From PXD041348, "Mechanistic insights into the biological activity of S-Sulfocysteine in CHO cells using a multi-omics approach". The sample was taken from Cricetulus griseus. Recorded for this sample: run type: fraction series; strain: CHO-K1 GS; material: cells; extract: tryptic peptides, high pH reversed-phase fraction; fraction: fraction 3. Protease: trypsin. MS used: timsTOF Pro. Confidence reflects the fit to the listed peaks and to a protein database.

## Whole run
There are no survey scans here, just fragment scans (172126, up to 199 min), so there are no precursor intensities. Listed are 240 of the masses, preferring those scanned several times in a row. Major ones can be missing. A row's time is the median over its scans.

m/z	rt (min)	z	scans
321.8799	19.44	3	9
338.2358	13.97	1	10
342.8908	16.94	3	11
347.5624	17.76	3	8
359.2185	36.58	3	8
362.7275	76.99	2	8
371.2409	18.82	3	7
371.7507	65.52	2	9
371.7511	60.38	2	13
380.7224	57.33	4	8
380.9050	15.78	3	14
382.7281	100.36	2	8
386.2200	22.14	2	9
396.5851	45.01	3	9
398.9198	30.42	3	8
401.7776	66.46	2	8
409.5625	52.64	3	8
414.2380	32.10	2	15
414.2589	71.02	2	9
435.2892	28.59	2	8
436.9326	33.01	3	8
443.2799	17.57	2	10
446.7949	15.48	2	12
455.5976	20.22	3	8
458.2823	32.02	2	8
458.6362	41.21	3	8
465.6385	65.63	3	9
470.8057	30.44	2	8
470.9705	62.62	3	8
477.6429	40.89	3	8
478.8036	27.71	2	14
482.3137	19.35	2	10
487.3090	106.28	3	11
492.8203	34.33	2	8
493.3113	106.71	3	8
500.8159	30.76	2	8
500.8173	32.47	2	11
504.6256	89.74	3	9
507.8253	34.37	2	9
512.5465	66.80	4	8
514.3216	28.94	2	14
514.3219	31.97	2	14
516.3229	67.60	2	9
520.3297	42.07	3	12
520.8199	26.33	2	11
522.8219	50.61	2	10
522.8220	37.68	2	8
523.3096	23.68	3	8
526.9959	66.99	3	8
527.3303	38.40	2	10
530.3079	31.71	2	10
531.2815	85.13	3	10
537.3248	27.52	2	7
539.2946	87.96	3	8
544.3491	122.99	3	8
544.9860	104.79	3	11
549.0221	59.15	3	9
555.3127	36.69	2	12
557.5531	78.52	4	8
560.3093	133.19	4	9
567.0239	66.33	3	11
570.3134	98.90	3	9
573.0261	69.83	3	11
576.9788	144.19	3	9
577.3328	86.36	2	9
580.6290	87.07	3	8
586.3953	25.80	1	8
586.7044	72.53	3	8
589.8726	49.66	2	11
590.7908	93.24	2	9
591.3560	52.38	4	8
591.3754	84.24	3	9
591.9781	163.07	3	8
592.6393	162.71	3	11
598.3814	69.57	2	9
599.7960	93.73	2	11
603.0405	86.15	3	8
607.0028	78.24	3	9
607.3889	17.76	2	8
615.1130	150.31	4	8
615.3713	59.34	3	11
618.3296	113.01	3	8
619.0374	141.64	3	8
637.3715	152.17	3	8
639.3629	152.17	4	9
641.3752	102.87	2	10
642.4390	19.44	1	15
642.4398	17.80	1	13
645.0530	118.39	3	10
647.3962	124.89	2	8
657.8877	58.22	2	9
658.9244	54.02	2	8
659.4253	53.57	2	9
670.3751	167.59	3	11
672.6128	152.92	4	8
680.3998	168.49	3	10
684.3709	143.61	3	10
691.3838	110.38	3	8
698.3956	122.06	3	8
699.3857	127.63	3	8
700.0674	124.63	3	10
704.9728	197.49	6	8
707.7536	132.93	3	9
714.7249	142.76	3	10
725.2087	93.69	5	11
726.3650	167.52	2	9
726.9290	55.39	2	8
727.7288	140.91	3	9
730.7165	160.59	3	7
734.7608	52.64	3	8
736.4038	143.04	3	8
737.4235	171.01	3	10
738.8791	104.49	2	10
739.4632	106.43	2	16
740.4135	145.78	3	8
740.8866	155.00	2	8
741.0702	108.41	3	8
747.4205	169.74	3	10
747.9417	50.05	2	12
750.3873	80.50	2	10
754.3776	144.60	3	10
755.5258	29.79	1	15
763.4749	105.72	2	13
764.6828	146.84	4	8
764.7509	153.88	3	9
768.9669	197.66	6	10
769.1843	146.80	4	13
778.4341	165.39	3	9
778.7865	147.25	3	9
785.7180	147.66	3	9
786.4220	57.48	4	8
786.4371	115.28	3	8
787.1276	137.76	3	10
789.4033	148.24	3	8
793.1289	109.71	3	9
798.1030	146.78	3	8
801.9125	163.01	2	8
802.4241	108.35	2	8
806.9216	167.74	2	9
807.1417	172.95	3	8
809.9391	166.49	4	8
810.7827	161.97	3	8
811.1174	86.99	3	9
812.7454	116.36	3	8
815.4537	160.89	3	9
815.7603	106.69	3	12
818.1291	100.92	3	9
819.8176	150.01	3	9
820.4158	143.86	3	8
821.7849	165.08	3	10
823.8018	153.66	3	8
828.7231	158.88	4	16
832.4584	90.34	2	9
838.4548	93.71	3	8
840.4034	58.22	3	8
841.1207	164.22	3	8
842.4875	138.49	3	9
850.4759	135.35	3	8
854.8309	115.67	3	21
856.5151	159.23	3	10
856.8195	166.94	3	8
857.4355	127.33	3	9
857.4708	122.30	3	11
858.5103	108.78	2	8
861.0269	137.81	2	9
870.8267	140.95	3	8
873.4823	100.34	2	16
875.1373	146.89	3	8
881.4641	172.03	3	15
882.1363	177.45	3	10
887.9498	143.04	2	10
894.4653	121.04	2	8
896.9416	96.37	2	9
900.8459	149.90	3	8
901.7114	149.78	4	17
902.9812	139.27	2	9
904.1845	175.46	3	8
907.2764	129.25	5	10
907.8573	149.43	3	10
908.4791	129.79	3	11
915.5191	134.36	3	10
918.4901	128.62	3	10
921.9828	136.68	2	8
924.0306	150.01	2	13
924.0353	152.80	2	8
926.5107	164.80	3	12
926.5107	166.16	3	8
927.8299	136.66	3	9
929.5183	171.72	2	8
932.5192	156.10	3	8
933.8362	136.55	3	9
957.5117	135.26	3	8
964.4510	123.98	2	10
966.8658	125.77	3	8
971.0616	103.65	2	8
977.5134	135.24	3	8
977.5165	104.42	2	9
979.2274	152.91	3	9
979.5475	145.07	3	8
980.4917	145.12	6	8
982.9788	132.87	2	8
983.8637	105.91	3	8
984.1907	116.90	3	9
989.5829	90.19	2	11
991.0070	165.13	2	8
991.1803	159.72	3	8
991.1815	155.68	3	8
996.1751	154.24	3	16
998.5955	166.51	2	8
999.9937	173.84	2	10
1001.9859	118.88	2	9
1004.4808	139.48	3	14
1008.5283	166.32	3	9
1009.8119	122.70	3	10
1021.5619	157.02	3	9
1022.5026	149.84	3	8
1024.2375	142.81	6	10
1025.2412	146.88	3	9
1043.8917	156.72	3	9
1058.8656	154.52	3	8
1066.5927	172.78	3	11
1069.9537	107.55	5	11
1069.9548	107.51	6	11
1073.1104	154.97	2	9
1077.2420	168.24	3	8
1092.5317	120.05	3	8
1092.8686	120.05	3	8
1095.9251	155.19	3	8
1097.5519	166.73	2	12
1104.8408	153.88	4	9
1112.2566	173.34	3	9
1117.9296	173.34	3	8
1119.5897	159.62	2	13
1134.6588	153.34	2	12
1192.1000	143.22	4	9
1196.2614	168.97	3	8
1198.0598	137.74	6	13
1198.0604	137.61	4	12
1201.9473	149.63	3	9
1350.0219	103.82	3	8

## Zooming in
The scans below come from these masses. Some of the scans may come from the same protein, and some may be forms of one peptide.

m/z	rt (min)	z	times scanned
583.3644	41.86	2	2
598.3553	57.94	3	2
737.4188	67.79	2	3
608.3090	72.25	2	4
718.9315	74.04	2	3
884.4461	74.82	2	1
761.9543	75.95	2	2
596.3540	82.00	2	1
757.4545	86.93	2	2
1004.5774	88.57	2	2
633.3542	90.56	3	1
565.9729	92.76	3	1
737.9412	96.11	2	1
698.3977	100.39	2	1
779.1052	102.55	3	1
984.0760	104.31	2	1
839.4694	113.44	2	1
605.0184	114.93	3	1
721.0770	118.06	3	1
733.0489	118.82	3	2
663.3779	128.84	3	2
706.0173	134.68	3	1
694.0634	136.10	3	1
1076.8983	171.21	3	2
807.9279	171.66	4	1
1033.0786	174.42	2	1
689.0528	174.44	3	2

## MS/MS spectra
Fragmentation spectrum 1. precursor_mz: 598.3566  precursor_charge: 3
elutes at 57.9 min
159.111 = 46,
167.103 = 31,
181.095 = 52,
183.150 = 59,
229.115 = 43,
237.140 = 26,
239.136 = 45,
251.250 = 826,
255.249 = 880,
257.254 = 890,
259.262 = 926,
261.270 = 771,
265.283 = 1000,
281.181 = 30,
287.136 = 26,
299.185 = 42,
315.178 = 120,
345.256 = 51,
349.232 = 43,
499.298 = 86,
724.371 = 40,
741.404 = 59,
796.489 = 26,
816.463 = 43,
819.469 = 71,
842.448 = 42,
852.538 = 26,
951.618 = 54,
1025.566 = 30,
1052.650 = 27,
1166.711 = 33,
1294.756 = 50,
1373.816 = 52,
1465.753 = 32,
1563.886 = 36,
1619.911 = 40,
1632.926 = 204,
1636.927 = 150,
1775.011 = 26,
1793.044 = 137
Proposed peptide: (tmtpro)-DK(tmtpro)VTNQPIGGR (90%)
Ions assigned:
1793.044  p
499.298  y_5
741.404  y_7
951.618  b_3
1373.816  y_10
1294.756  b_6
842.448  y_8
724.371  y_7-NH3
1166.711  b_5
1052.650  b_4
852.538  b_2

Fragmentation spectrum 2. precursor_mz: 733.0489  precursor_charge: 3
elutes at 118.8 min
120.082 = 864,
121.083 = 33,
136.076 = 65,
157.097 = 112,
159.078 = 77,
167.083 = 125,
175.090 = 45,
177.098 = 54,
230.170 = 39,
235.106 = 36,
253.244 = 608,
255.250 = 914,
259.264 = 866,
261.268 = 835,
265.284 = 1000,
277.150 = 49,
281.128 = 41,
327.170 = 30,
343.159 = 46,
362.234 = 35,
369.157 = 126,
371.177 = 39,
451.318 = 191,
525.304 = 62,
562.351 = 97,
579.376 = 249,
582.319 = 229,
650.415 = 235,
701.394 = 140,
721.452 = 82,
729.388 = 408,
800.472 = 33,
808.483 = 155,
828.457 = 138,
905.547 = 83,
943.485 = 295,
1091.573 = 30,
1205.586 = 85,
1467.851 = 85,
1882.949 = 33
Proposed peptide: (tmtpro)-GYGFVDFDSPSAAQK(tmtpro) (99%)
Ions assigned:
120.082  immonium F
729.388  b_4
943.485  b_6
579.376  y_2
650.415  y_3
582.319  b_3
451.318  y_1
808.483  y_5
701.394  a_4
828.457  b_5
562.351  y_2-NH3
1205.586  b_8
905.547  y_6
721.452  y_4
136.076  immonium Y
525.304  b_2
343.159  internal SPSA
362.234  b_1

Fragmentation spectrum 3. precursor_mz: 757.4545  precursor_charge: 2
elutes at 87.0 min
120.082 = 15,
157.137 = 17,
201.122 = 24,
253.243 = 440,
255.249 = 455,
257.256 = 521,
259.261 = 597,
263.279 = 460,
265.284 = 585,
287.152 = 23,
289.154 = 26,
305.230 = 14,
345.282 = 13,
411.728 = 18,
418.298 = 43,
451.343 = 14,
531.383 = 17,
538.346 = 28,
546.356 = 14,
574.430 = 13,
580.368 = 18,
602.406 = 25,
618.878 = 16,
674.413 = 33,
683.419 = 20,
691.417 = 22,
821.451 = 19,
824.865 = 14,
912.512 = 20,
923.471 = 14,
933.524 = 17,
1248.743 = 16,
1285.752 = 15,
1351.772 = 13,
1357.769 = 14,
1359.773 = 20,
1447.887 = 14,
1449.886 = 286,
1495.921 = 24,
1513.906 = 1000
Proposed peptide: (tmtpro)-ILASTADSK(tmtpro) (90%)
Ions assigned:
1513.906  p
418.298  b_1
538.346  y_2
912.512  y_6
531.383  b_2
574.430  a_3

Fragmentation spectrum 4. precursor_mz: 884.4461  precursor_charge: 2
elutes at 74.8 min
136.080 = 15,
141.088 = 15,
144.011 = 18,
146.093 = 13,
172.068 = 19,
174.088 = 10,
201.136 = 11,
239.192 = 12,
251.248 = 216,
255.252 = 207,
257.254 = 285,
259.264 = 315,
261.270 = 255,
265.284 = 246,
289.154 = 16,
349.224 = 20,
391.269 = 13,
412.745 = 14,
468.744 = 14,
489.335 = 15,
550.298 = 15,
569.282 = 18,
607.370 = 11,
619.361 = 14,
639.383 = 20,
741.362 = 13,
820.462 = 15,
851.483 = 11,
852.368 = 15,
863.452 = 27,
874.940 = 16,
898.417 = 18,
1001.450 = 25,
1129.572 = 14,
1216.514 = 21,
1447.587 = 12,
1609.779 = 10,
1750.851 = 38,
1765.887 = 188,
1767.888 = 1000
Proposed peptide: (tmtpro)-NMYQC(cam)QMGK(tmtpro) (90%)
Ions assigned:
1767.888  p
1001.450  b_5
639.383  y_3
550.298  b_2
391.269  a_1

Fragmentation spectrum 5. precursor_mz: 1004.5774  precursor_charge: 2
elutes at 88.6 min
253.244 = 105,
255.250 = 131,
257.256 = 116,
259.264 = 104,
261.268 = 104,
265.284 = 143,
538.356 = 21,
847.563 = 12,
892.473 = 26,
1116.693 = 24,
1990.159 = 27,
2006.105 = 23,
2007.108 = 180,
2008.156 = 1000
Proposed peptide: (tmtpro)-EQTASAPATPLVSK(tmtpro) (60%)
Ions assigned:
2008.156  p
892.473  b_6
1116.693  y_8
538.356  y_2
847.563  y_5

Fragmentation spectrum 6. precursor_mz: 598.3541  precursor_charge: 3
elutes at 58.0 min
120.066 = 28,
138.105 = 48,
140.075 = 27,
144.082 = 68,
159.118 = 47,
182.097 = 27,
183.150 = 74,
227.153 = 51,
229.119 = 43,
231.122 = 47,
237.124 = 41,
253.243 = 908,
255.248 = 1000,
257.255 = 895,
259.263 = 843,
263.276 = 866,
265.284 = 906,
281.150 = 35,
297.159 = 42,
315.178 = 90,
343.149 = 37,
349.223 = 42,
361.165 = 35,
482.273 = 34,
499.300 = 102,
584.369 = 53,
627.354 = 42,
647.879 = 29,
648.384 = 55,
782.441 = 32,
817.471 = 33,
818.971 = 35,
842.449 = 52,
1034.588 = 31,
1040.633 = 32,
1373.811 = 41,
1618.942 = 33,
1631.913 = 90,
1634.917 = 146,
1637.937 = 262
The same precursor as scan 1 and at about the same time. The peaks in common include that scan's y_5, y_8 and y_10.
Proposed peptide: (tmtpro)-DK(tmtpro)VTNQPIGGR (90%)
Ions assigned:
499.300  y_5
842.449  y_8
627.354  y_6
1373.811  y_10
482.273  y_5-NH3
1618.942  b_10
647.879  b_6++

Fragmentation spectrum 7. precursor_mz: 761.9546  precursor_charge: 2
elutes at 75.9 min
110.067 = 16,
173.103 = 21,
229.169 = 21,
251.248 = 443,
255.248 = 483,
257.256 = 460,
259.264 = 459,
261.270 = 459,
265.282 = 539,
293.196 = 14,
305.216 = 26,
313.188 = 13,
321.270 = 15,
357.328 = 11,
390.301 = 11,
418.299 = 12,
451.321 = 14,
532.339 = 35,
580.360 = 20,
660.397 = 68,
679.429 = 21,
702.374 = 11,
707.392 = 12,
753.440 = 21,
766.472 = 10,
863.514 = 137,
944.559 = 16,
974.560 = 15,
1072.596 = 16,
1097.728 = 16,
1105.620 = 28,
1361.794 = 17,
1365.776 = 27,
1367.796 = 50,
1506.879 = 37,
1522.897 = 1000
Proposed peptide: (tmtpro)-LNQPSVEK(tmtpro) (90%)
Ions assigned:
1522.897  p
863.514  y_5
660.397  b_3
532.339  b_2
1105.620  y_7
305.216  tag ion
753.440  p-NH3++
679.429  y_3
580.360  y_2
1072.596  b_7
974.560  y_6-NH3
451.321  y_1
418.299  b_1
390.301  a_1
766.472  y_4

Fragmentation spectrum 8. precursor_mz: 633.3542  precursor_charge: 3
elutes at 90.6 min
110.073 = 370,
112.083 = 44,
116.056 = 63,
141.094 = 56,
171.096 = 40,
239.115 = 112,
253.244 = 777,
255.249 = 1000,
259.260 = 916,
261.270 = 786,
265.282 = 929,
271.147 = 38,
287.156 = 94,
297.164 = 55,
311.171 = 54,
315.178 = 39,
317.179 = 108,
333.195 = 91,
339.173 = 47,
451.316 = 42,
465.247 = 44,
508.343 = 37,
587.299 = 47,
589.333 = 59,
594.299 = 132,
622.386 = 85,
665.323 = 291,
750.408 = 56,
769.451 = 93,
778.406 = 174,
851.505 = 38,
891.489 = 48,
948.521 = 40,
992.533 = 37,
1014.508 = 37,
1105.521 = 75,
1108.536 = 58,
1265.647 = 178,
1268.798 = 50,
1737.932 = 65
Proposed peptide: (tmtpro)-C(cam)EAIITHFNGK(tmtpro) (99%)
Ions assigned:
110.073  immonium H
665.323  b_3
778.406  b_4
594.299  b_2
769.451  y_4
622.386  y_3
750.408  a_4
891.489  b_5
465.247  b_1
451.316  y_1
992.533  b_6
508.343  y_2

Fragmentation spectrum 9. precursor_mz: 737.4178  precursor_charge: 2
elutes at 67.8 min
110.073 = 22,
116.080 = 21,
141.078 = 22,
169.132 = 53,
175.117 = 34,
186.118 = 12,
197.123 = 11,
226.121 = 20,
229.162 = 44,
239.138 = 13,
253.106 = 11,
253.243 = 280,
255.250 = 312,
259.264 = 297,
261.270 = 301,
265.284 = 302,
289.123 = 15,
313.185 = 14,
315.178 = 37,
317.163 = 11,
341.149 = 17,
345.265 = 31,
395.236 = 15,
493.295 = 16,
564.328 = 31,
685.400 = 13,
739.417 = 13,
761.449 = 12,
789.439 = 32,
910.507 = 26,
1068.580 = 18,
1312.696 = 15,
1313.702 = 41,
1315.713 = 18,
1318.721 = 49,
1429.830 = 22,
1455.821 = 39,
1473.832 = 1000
Proposed peptide: (tmtpro)-TSAPQPVGSLGR (90%)
Ions assigned:
1473.832  p
175.117  y_1
789.439  b_5
564.328  b_3
910.507  y_9
1068.580  y_11
493.295  b_2
685.400  y_7
761.449  a_5

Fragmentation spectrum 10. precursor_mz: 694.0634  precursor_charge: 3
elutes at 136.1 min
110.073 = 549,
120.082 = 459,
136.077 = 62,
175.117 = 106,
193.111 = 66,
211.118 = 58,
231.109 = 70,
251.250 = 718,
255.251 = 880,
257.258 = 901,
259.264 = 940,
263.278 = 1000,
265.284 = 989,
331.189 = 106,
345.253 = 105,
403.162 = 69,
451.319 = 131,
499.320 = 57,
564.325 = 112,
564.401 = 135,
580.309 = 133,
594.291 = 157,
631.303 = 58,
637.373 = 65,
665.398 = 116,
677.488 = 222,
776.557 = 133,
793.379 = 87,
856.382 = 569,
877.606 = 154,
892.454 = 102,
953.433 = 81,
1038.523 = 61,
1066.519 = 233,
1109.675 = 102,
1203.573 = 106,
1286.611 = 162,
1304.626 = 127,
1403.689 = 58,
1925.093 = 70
Proposed peptide: (tmtpro)-C(cam)EFDPLHTVLLK(tmtpro) (99%)
Ions assigned:
856.382  b_4
110.073  immonium H
120.082  immonium F
1066.519  b_6
677.488  y_3
1286.611  b_8-H2O
594.291  b_2
877.606  y_5
564.401  y_2
776.557  y_4
451.319  y_1
1304.626  b_8
1203.573  b_7
953.433  b_5
1038.523  a_6
1403.689  b_9
499.320  y_6-NH3++

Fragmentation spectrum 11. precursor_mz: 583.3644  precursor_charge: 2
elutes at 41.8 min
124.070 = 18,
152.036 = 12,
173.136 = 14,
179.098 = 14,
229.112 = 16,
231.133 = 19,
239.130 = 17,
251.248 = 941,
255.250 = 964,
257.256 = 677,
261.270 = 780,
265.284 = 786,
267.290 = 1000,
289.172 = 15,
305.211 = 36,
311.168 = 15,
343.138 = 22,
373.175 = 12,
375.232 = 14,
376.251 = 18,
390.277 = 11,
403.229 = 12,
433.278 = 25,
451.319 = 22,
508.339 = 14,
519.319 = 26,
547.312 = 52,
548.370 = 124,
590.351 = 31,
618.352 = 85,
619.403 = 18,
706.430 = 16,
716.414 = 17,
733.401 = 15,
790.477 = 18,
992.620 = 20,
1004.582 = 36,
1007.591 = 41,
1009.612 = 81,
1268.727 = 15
Proposed peptide: (tmtpro)-GGAGAPK(tmtpro) (50%)
Ions assigned:
548.370  y_2
618.352  b_5
547.312  b_4
305.211  tag ion
590.351  a_5
519.319  a_4
451.319  y_1
619.403  y_3

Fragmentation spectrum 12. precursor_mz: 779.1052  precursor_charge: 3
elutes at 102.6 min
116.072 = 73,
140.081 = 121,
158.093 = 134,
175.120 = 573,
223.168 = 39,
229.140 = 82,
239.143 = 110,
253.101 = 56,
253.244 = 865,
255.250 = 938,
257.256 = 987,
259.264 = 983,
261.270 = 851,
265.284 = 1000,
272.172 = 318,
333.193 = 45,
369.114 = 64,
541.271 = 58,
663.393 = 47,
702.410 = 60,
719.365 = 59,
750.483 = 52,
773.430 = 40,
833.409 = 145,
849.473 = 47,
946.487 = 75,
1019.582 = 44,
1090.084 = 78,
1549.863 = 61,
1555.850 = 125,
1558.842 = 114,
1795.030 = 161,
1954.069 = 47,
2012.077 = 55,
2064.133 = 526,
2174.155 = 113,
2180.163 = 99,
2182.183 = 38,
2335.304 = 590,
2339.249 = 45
Proposed peptide: (tmtpro)-QGNDNLVFGIK(tmtpro)PGDPR (90%)
Ions assigned:
2335.304  p
175.120  y_1
2064.133  b_14
272.172  y_2
1795.030  b_11
833.409  b_5
158.093  y_1-NH3
946.487  b_6
702.410  internal K(tmtpro)PGD
719.365  b_4
541.271  y_5
750.483  internal FGIK(tmtpro)
773.430  p-NH3+++

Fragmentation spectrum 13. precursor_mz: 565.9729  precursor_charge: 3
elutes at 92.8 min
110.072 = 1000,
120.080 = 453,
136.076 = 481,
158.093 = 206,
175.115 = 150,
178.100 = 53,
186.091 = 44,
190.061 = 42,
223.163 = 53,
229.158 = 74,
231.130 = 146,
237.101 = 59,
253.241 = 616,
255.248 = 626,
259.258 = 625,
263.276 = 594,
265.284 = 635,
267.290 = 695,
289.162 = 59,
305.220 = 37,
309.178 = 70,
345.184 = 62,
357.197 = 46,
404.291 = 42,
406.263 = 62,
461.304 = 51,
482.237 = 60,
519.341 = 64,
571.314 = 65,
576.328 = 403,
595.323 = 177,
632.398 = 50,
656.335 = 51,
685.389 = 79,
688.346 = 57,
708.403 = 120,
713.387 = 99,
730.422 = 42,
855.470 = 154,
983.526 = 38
Proposed peptide: (tmtpro)-VGDHQFLLYSGR (99%)
Ions assigned:
110.072  immonium H
136.076  immonium Y
120.080  immonium F
576.328  b_3
158.093  y_1-NH3
595.323  y_5
855.470  y_7
708.403  y_6
713.387  b_4
685.389  a_4
482.237  y_4
289.162  y_5-H2O++
461.304  b_2
357.197  b_4++
983.526  y_8

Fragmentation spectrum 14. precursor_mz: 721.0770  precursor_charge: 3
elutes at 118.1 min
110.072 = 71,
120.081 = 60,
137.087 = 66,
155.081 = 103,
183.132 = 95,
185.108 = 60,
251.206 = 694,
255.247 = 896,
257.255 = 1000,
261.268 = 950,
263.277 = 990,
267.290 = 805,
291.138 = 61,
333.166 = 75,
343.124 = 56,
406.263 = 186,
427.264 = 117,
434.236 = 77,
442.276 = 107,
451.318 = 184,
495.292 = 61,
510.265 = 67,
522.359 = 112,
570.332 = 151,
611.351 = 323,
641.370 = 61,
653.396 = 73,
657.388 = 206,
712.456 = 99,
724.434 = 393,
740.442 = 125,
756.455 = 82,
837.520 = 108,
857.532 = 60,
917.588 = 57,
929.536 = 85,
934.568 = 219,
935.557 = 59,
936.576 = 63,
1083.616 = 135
Proposed peptide: (tmtpro)-TPPGVTAPSDPLLC(cam)K(tmtpro) (99%)
Ions assigned:
724.434  y_3
611.351  y_2
934.568  y_5
657.388  b_4
406.263  b_1
451.318  y_1
837.520  y_4
756.455  b_5

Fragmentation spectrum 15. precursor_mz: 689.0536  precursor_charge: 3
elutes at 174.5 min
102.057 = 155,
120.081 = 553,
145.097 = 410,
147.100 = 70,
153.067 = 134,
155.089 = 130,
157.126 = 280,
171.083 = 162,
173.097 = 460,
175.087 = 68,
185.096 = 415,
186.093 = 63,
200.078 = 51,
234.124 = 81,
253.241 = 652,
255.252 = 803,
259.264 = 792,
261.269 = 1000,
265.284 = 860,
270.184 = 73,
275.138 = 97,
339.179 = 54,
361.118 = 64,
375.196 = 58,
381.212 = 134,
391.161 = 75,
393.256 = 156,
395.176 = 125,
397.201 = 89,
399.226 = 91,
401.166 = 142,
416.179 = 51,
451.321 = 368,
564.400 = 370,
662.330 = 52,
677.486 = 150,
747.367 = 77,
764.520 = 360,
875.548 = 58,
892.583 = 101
Proposed peptide: (ac)-AALTAENFEALQSLLK(tmtpro) (90%)
Ions assigned:
120.081  immonium F
564.400  y_2
451.321  y_1
764.520  y_4
677.486  y_3
381.212  b_4-H2O
892.583  y_5
399.226  b_4
391.161  internal ENF
270.184  a_3
875.548  y_5-NH3
416.179  internal TAEN

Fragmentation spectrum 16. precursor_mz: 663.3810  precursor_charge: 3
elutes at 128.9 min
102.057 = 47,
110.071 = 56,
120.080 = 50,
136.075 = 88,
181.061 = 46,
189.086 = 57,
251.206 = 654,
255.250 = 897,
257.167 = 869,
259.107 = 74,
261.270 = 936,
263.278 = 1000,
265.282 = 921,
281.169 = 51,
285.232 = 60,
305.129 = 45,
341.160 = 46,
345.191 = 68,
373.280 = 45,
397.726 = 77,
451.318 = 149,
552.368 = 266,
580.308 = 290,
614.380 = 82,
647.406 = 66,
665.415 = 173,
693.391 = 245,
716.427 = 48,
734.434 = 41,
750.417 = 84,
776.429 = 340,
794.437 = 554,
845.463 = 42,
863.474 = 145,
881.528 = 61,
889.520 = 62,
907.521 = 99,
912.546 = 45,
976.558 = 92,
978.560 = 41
Proposed peptide: (tmtpro)-SMGLTLAESELTK(tmtpro) (99%)
Ions assigned:
794.437  b_5
776.429  b_5-H2O
580.308  b_3
552.368  y_2
693.391  b_4
451.318  y_1
907.521  b_6
889.520  b_6-H2O
881.528  y_5
978.560  b_7

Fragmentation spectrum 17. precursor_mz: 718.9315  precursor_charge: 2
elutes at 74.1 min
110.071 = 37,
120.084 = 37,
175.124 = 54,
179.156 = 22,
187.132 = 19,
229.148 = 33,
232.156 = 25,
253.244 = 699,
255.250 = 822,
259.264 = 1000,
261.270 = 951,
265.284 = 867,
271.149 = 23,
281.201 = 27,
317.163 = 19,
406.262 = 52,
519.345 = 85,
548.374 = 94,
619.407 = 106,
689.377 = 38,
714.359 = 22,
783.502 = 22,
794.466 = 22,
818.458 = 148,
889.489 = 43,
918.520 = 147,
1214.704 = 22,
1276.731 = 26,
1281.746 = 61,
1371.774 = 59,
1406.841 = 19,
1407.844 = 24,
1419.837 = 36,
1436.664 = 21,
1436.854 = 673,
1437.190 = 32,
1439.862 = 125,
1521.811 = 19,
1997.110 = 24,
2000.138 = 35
Proposed peptide: (tmtpro)-TLPSDAPK(tmtpro) (55%)
Ions assigned:
1436.854  p
818.458  b_5
918.520  y_6
619.407  y_3
548.374  y_2
519.345  b_2
406.262  b_1
889.489  b_6

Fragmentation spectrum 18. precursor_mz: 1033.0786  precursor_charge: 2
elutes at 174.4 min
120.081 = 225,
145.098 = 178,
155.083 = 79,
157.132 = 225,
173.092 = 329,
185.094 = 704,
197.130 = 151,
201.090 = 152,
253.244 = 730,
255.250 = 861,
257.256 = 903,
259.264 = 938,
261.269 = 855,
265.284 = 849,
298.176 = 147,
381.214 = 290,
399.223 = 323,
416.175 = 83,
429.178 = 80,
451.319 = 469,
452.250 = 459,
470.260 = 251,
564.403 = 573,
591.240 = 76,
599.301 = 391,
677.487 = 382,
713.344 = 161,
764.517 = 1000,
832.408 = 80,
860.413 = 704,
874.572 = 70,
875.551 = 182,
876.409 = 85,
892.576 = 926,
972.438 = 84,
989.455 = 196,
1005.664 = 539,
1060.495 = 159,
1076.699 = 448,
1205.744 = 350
The same neutral mass as scan 15, at another charge and at about the same time. Recurring here: that scan's b_4, y_1, y_2, y_3, y_4 and y_5.
Proposed peptide: (ac)-AALTAENFEALQSLLK(tmtpro) (99%)
Ions assigned:
764.517  y_4
892.576  y_5
185.094  b_2
860.413  b_8
564.403  y_2
1005.664  y_6
451.319  y_1
452.250  b_5-H2O
1076.699  y_7
599.301  b_6
677.487  y_3
1205.744  y_8
173.092  internal TA
399.223  b_4
381.214  b_4-H2O
470.260  b_5
120.081  immonium F
989.455  b_9
875.551  y_5-NH3
145.098  internal TA-CO
713.344  b_7
1060.495  b_10
298.176  b_3
972.438  b_9-NH3
416.175  internal TAEN
155.083  internal TA-H2O
874.572  y_5-H2O

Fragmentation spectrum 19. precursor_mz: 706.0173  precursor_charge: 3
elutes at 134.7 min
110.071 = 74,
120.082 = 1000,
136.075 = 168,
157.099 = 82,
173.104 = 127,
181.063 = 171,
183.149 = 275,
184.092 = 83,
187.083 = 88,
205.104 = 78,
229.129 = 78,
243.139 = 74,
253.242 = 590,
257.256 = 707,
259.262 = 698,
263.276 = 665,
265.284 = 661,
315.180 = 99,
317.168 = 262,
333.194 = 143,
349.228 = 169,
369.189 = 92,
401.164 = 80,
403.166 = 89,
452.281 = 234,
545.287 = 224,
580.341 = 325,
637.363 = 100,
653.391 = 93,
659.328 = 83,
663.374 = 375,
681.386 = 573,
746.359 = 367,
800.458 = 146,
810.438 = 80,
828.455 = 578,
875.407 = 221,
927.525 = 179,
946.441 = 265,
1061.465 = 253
Proposed peptide: (tmtpro)-FQTFVQDAESNPLC(cam)R (99%)
Ions assigned:
120.082  immonium F
828.455  b_4
681.386  b_3
663.374  b_3-H2O
746.359  y_6
580.341  b_2
946.441  y_8
1061.465  y_9
452.281  b_1
545.287  y_4
875.407  y_7
927.525  b_5
800.458  a_4
653.391  a_3
659.328  y_5
810.438  b_4-H2O

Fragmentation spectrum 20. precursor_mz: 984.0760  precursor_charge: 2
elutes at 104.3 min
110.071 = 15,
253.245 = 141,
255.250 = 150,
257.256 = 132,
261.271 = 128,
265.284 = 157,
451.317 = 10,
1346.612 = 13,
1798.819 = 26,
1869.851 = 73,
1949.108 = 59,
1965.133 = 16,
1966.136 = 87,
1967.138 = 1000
Proposed peptide: (tmtpro)-TNVSINNENLLK(tmtpro) (60%)
Ions assigned:
1967.138  p
451.317  y_1

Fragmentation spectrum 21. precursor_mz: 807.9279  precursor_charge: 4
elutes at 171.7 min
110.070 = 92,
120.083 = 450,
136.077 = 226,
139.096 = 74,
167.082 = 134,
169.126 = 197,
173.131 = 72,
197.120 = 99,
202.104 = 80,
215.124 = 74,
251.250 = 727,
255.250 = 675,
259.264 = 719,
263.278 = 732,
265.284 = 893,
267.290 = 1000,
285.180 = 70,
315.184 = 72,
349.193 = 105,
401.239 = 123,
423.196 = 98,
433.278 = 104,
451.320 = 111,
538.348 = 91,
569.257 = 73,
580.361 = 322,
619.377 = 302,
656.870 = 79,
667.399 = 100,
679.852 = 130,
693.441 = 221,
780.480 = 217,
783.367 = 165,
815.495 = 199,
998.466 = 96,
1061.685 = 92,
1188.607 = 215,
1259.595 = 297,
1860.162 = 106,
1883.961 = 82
Proposed peptide: (tmtpro)-MTMDTGGIPFAPNLEDINNILESK(tmtpro) (90%)
Ions assigned:
120.083  immonium F
780.480  y_4
783.367  b_4
451.320  y_1
667.399  y_3
998.466  b_7
538.348  y_2

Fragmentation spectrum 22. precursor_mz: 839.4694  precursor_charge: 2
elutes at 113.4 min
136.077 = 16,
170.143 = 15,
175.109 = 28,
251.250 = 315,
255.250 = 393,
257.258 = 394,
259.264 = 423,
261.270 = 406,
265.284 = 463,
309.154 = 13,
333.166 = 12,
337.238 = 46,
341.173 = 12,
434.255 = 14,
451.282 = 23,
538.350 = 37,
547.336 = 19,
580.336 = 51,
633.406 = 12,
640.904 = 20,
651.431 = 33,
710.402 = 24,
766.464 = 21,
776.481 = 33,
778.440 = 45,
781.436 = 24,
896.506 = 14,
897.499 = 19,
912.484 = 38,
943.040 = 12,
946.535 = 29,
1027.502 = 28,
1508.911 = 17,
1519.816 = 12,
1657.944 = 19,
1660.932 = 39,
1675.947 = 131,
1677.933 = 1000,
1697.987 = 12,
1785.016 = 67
Proposed peptide: (tmtpro)-ELYAMDISK(tmtpro) (90%)
Ions assigned:
1677.933  p
912.484  b_5
538.350  y_2
651.431  y_3
1027.502  b_6
710.402  b_3
781.436  b_4
766.464  y_4
547.336  b_2
897.499  y_5
136.077  immonium Y
434.255  b_1
Probably co-isolated: (tmtpro)-FQPTPAPVEDSVSSTTEAK(tmtpro)PDLK(tmtpro) [z=4] - b_2 580.336, y_4 776.481, b_4 778.440, y_10 1697.987, y_11 1785.016

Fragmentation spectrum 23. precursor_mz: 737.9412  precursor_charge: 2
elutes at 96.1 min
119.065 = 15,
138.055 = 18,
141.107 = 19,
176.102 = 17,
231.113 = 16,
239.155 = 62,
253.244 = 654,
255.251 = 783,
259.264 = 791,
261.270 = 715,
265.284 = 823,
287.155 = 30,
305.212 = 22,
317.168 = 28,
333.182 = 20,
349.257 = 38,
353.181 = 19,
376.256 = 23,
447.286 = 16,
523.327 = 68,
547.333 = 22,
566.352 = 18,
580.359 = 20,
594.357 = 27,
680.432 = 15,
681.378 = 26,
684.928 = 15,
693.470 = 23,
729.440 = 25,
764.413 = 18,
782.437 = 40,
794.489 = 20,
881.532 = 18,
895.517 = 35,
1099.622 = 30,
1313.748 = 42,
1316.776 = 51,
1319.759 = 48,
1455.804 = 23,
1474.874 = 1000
Proposed peptide: (tmtpro)-AFASTLEK(tmtpro) (90%)
Ions assigned:
1474.874  p
523.327  b_2
782.437  b_5
895.517  b_6
1099.622  y_7
594.357  b_3
681.378  b_4
729.440  p-NH3++
376.256  b_1
305.212  tag ion
580.359  y_2
794.489  y_4
764.413  b_5-H2O
566.352  a_3
881.532  y_5

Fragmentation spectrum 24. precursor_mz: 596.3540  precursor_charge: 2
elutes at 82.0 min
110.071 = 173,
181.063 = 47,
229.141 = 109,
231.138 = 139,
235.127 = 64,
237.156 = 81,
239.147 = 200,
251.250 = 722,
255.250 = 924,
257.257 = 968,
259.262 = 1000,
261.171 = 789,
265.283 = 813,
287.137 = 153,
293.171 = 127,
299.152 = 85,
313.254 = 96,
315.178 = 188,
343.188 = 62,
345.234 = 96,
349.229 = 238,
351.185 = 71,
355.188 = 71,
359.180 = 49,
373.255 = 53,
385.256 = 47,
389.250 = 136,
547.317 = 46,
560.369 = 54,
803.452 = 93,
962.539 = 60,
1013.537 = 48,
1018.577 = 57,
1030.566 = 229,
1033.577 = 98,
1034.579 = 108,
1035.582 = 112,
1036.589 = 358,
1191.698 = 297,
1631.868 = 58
Proposed peptide: (tmtpro)-AALQDLTR (90%)
Ions assigned:
1191.698  p
389.250  y_3
803.452  b_5
560.369  b_3

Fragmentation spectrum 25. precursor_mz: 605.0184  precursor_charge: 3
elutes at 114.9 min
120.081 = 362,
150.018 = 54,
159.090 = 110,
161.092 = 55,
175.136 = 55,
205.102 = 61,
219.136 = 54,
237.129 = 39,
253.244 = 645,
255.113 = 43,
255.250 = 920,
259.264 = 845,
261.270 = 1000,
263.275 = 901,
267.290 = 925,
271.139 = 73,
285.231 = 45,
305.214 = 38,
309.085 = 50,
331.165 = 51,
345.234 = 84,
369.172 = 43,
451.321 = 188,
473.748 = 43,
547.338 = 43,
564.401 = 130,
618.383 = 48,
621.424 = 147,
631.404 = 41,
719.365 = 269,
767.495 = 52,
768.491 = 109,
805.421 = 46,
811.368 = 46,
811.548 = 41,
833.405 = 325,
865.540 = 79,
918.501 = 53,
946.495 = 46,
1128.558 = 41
Against scan 12, the neutral mass is about 522.26 Da lighter. Shared peaks include scan 12's b_4, b_5 and b_6.
Proposed peptide: (tmtpro)-QGNDNLVFGIK(tmtpro) (99%)
Ions assigned:
120.081  immonium F
833.405  b_5
719.365  b_4
451.321  y_1
621.424  y_3
564.401  y_2
768.491  y_4
946.495  b_6
305.214  tag ion

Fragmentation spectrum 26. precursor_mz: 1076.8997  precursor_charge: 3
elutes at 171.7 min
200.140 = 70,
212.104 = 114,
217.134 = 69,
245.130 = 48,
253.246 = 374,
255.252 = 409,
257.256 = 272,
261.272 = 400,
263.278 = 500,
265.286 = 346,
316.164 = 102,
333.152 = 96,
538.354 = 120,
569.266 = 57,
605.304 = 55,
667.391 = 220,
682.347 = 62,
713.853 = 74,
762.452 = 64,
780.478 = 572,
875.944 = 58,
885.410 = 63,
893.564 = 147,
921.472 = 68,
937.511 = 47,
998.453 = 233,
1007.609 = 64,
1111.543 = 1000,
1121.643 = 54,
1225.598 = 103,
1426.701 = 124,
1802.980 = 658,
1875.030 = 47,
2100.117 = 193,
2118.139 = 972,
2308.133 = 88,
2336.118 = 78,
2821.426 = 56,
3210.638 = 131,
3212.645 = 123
The same neutral mass as scan 21, at another charge and at about the same time. Recurring here: scan 21's b_7, y_2, y_3 and y_4.
Proposed peptide: (tmtpro)-MTMDTGGIPFAPNLEDINNILESK(tmtpro) (90%)
Ions assigned:
1111.543  b_8
2118.139  y_16
1802.980  y_13
780.478  y_4
998.453  b_7
667.391  y_3
2100.117  y_16-H2O
893.564  y_5
1426.701  b_11
538.354  y_2
212.104  internal PN
316.164  internal PFA
2308.133  a_19
2336.118  b_19
217.134  internal PF-CO
1007.609  y_6
1121.643  y_7
245.130  internal PF
937.511  y_14++

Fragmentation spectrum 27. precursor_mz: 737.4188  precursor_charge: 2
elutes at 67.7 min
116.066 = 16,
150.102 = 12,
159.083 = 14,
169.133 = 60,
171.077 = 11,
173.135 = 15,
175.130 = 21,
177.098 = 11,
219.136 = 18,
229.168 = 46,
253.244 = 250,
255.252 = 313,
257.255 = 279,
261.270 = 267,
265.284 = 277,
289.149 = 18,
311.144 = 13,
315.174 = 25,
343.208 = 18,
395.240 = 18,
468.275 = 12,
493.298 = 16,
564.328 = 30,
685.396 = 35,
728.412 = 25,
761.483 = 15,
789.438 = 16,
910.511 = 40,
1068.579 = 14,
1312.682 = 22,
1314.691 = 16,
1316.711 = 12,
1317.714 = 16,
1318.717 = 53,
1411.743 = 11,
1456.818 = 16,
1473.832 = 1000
The same precursor as scan 9 and at about the same time. Shared peaks include scan 9's b_2, b_3, b_5, y_7, y_9 and y_11.
Proposed peptide: (tmtpro)-TSAPQPVGSLGR (90%)
Ions assigned:
1473.832  p
910.511  y_9
685.396  y_7
564.328  b_3
728.412  p-H2O++
343.208  y_7++
493.298  b_2
789.438  b_5
1068.579  y_11

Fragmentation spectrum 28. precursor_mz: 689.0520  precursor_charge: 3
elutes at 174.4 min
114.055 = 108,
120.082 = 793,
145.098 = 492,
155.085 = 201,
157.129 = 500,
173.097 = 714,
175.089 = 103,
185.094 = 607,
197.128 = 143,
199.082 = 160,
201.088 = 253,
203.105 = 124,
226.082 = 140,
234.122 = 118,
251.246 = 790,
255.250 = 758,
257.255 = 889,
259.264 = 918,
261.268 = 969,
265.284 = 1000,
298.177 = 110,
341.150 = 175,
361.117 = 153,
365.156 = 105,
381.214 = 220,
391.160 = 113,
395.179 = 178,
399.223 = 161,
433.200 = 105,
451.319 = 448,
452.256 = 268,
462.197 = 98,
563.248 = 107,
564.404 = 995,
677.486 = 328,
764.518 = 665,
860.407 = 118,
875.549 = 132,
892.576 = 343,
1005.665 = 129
The same precursor as scan 15 and at about the same time. Shared peaks include that scan's b_4, y_1, y_2, y_3, y_4 and y_5.
Proposed peptide: (ac)-AALTAENFEALQSLLK(tmtpro) (99%)
Ions assigned:
564.404  y_2
120.082  immonium F
764.518  y_4
185.094  b_2
451.319  y_1
892.576  y_5
677.486  y_3
452.256  b_5-H2O
381.214  b_4-H2O
399.223  b_4
875.549  y_5-NH3
1005.665  y_6
860.407  b_8
391.160  internal ENF
298.177  b_3
114.055  b_1
462.197  internal AENF

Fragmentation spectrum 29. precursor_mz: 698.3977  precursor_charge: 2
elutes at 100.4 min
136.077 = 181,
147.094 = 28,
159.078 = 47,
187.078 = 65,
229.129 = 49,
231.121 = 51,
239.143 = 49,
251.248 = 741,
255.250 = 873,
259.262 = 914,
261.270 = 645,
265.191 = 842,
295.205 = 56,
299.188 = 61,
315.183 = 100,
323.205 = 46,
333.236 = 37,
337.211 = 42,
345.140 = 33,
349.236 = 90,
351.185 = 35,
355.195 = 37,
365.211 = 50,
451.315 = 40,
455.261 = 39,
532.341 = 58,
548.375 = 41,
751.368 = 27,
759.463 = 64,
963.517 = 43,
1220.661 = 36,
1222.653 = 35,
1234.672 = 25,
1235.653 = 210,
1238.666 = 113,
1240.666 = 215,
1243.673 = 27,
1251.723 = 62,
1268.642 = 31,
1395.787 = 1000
Proposed peptide: (tmtpro)-QVLNYLGER (90%)
Ions assigned:
1395.787  p
136.077  immonium Y
759.463  b_4
532.341  b_2
963.517  y_8
751.368  y_6

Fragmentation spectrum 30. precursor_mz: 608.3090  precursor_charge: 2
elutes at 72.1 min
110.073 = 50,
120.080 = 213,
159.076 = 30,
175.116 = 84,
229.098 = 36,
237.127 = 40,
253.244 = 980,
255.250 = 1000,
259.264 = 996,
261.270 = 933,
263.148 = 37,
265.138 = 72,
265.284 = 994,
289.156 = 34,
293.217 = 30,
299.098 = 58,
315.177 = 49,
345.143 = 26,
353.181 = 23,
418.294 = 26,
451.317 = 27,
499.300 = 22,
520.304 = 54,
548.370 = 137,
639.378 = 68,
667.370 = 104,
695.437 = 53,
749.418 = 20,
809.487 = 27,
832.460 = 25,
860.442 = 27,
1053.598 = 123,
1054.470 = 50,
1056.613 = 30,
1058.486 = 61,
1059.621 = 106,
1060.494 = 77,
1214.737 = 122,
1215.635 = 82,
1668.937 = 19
Proposed peptide: (tmtpro)-LFNC(cam)SDR (45%)
Ions assigned:
120.080  immonium F
175.116  y_1
418.294  b_1

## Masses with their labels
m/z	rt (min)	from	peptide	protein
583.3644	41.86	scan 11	(tmtpro)-GGAGAPK(tmtpro) (uncertain)	Putative deoxyribonuclease TATDN2 (G3HW84), if the peptide is right
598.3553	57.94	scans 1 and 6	(tmtpro)-DK(tmtpro)VTNQPIGGR	Polr1b
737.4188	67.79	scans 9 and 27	(tmtpro)-TSAPQPVGSLGR	Cobll1
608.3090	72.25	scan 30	(tmtpro)-LFNC(cam)SDR (only a guess)	Polr1b, if the peptide is right
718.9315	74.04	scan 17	(tmtpro)-TLPSDAPK(tmtpro) (uncertain)	Cobll1, if the peptide is right
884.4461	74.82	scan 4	(tmtpro)-NMYQC(cam)QMGK(tmtpro)	Polr1b
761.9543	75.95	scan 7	(tmtpro)-LNQPSVEK(tmtpro)	Cobll1
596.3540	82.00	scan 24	(tmtpro)-AALQDLTR	Polr1b
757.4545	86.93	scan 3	(tmtpro)-ILASTADSK(tmtpro)	Arhgef12
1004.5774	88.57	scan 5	(tmtpro)-EQTASAPATPLVSK(tmtpro) (uncertain)	Cobll1, if the peptide is right
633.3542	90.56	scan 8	(tmtpro)-C(cam)EAIITHFNGK(tmtpro)	Rbms2
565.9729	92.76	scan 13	(tmtpro)-VGDHQFLLYSGR	RIKEN cDNA 2510039O18 gene (A0A8C2MN60)
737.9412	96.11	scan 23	(tmtpro)-AFASTLEK(tmtpro)	RIKEN cDNA 2510039O18 gene (A0A8C2MN60)
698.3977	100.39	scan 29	(tmtpro)-QVLNYLGER	Polr1b
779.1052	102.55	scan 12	(tmtpro)-QGNDNLVFGIK(tmtpro)PGDPR	Polr1b
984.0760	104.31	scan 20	(tmtpro)-TNVSINNENLLK(tmtpro) (uncertain)	Polr1b, if the peptide is right
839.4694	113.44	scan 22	(tmtpro)-ELYAMDISK(tmtpro)	Cobll1
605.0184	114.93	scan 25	(tmtpro)-QGNDNLVFGIK(tmtpro)	Polr1b
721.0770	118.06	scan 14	(tmtpro)-TPPGVTAPSDPLLC(cam)K(tmtpro)	Rbms2
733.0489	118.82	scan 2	(tmtpro)-GYGFVDFDSPSAAQK(tmtpro)	Rbms2
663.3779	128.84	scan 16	(tmtpro)-SMGLTLAESELTK(tmtpro)	Arhgef12
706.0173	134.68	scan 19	(tmtpro)-FQTFVQDAESNPLC(cam)R	Arhgef12
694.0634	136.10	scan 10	(tmtpro)-C(cam)EFDPLHTVLLK(tmtpro)	Cobll1
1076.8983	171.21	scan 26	(tmtpro)-MTMDTGGIPFAPNLEDINNILESK(tmtpro)	Cobll1
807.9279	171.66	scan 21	(tmtpro)-MTMDTGGIPFAPNLEDINNILESK(tmtpro)	Cobll1
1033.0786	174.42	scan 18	(ac)-AALTAENFEALQSLLK(tmtpro)	Commd9
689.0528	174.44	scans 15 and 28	(ac)-AALTAENFEALQSLLK(tmtpro)	Commd9

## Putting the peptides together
- Scans 1, 4, 6, 12, 24, 25 and 29: 6 peptides of DNA-directed RNA polymerase subunit beta (Polr1b, A0A8C2M4S2). These scans cover residues 33-40, 299-307, 685-693, 787-802 and 1019-1029 of its 1135 residues. Scans 20 and 30 may belong here too.
- Scans 2, 8 and 14: 3 peptides of RNA-binding motif, single-stranded-interacting protein 2 isoform X1 (Rbms2, A0A9J7F5K2). These scans cover residues 98-112, 188-198 and 202-216 of its 433 residues.
- Scans 3, 16 and 19: 3 peptides of Rho guanine nucleotide exchange factor 12 (Arhgef12, A0A8C2LGV7). These scans cover residues 488-500, 908-922 and 1065-1073 of its 1543 residues.
- Scans 7, 9, 10, 21, 22, 26 and 27: 5 peptides of Cordon-bleu protein-like 1 isoform X2 (Cobll1, A0A9J7G7Z8). These scans cover residues 36-47, 212-223, 244-252, 687-694 and 924-947 of its 1305 residues. Scans 5 and 17 may belong here too.
- Scans 13 and 23: 2 peptides of RIKEN cDNA 2510039O18 gene (Kiaa2013, A0A8C2MN60). These scans cover residues 231-250 of its 634 residues.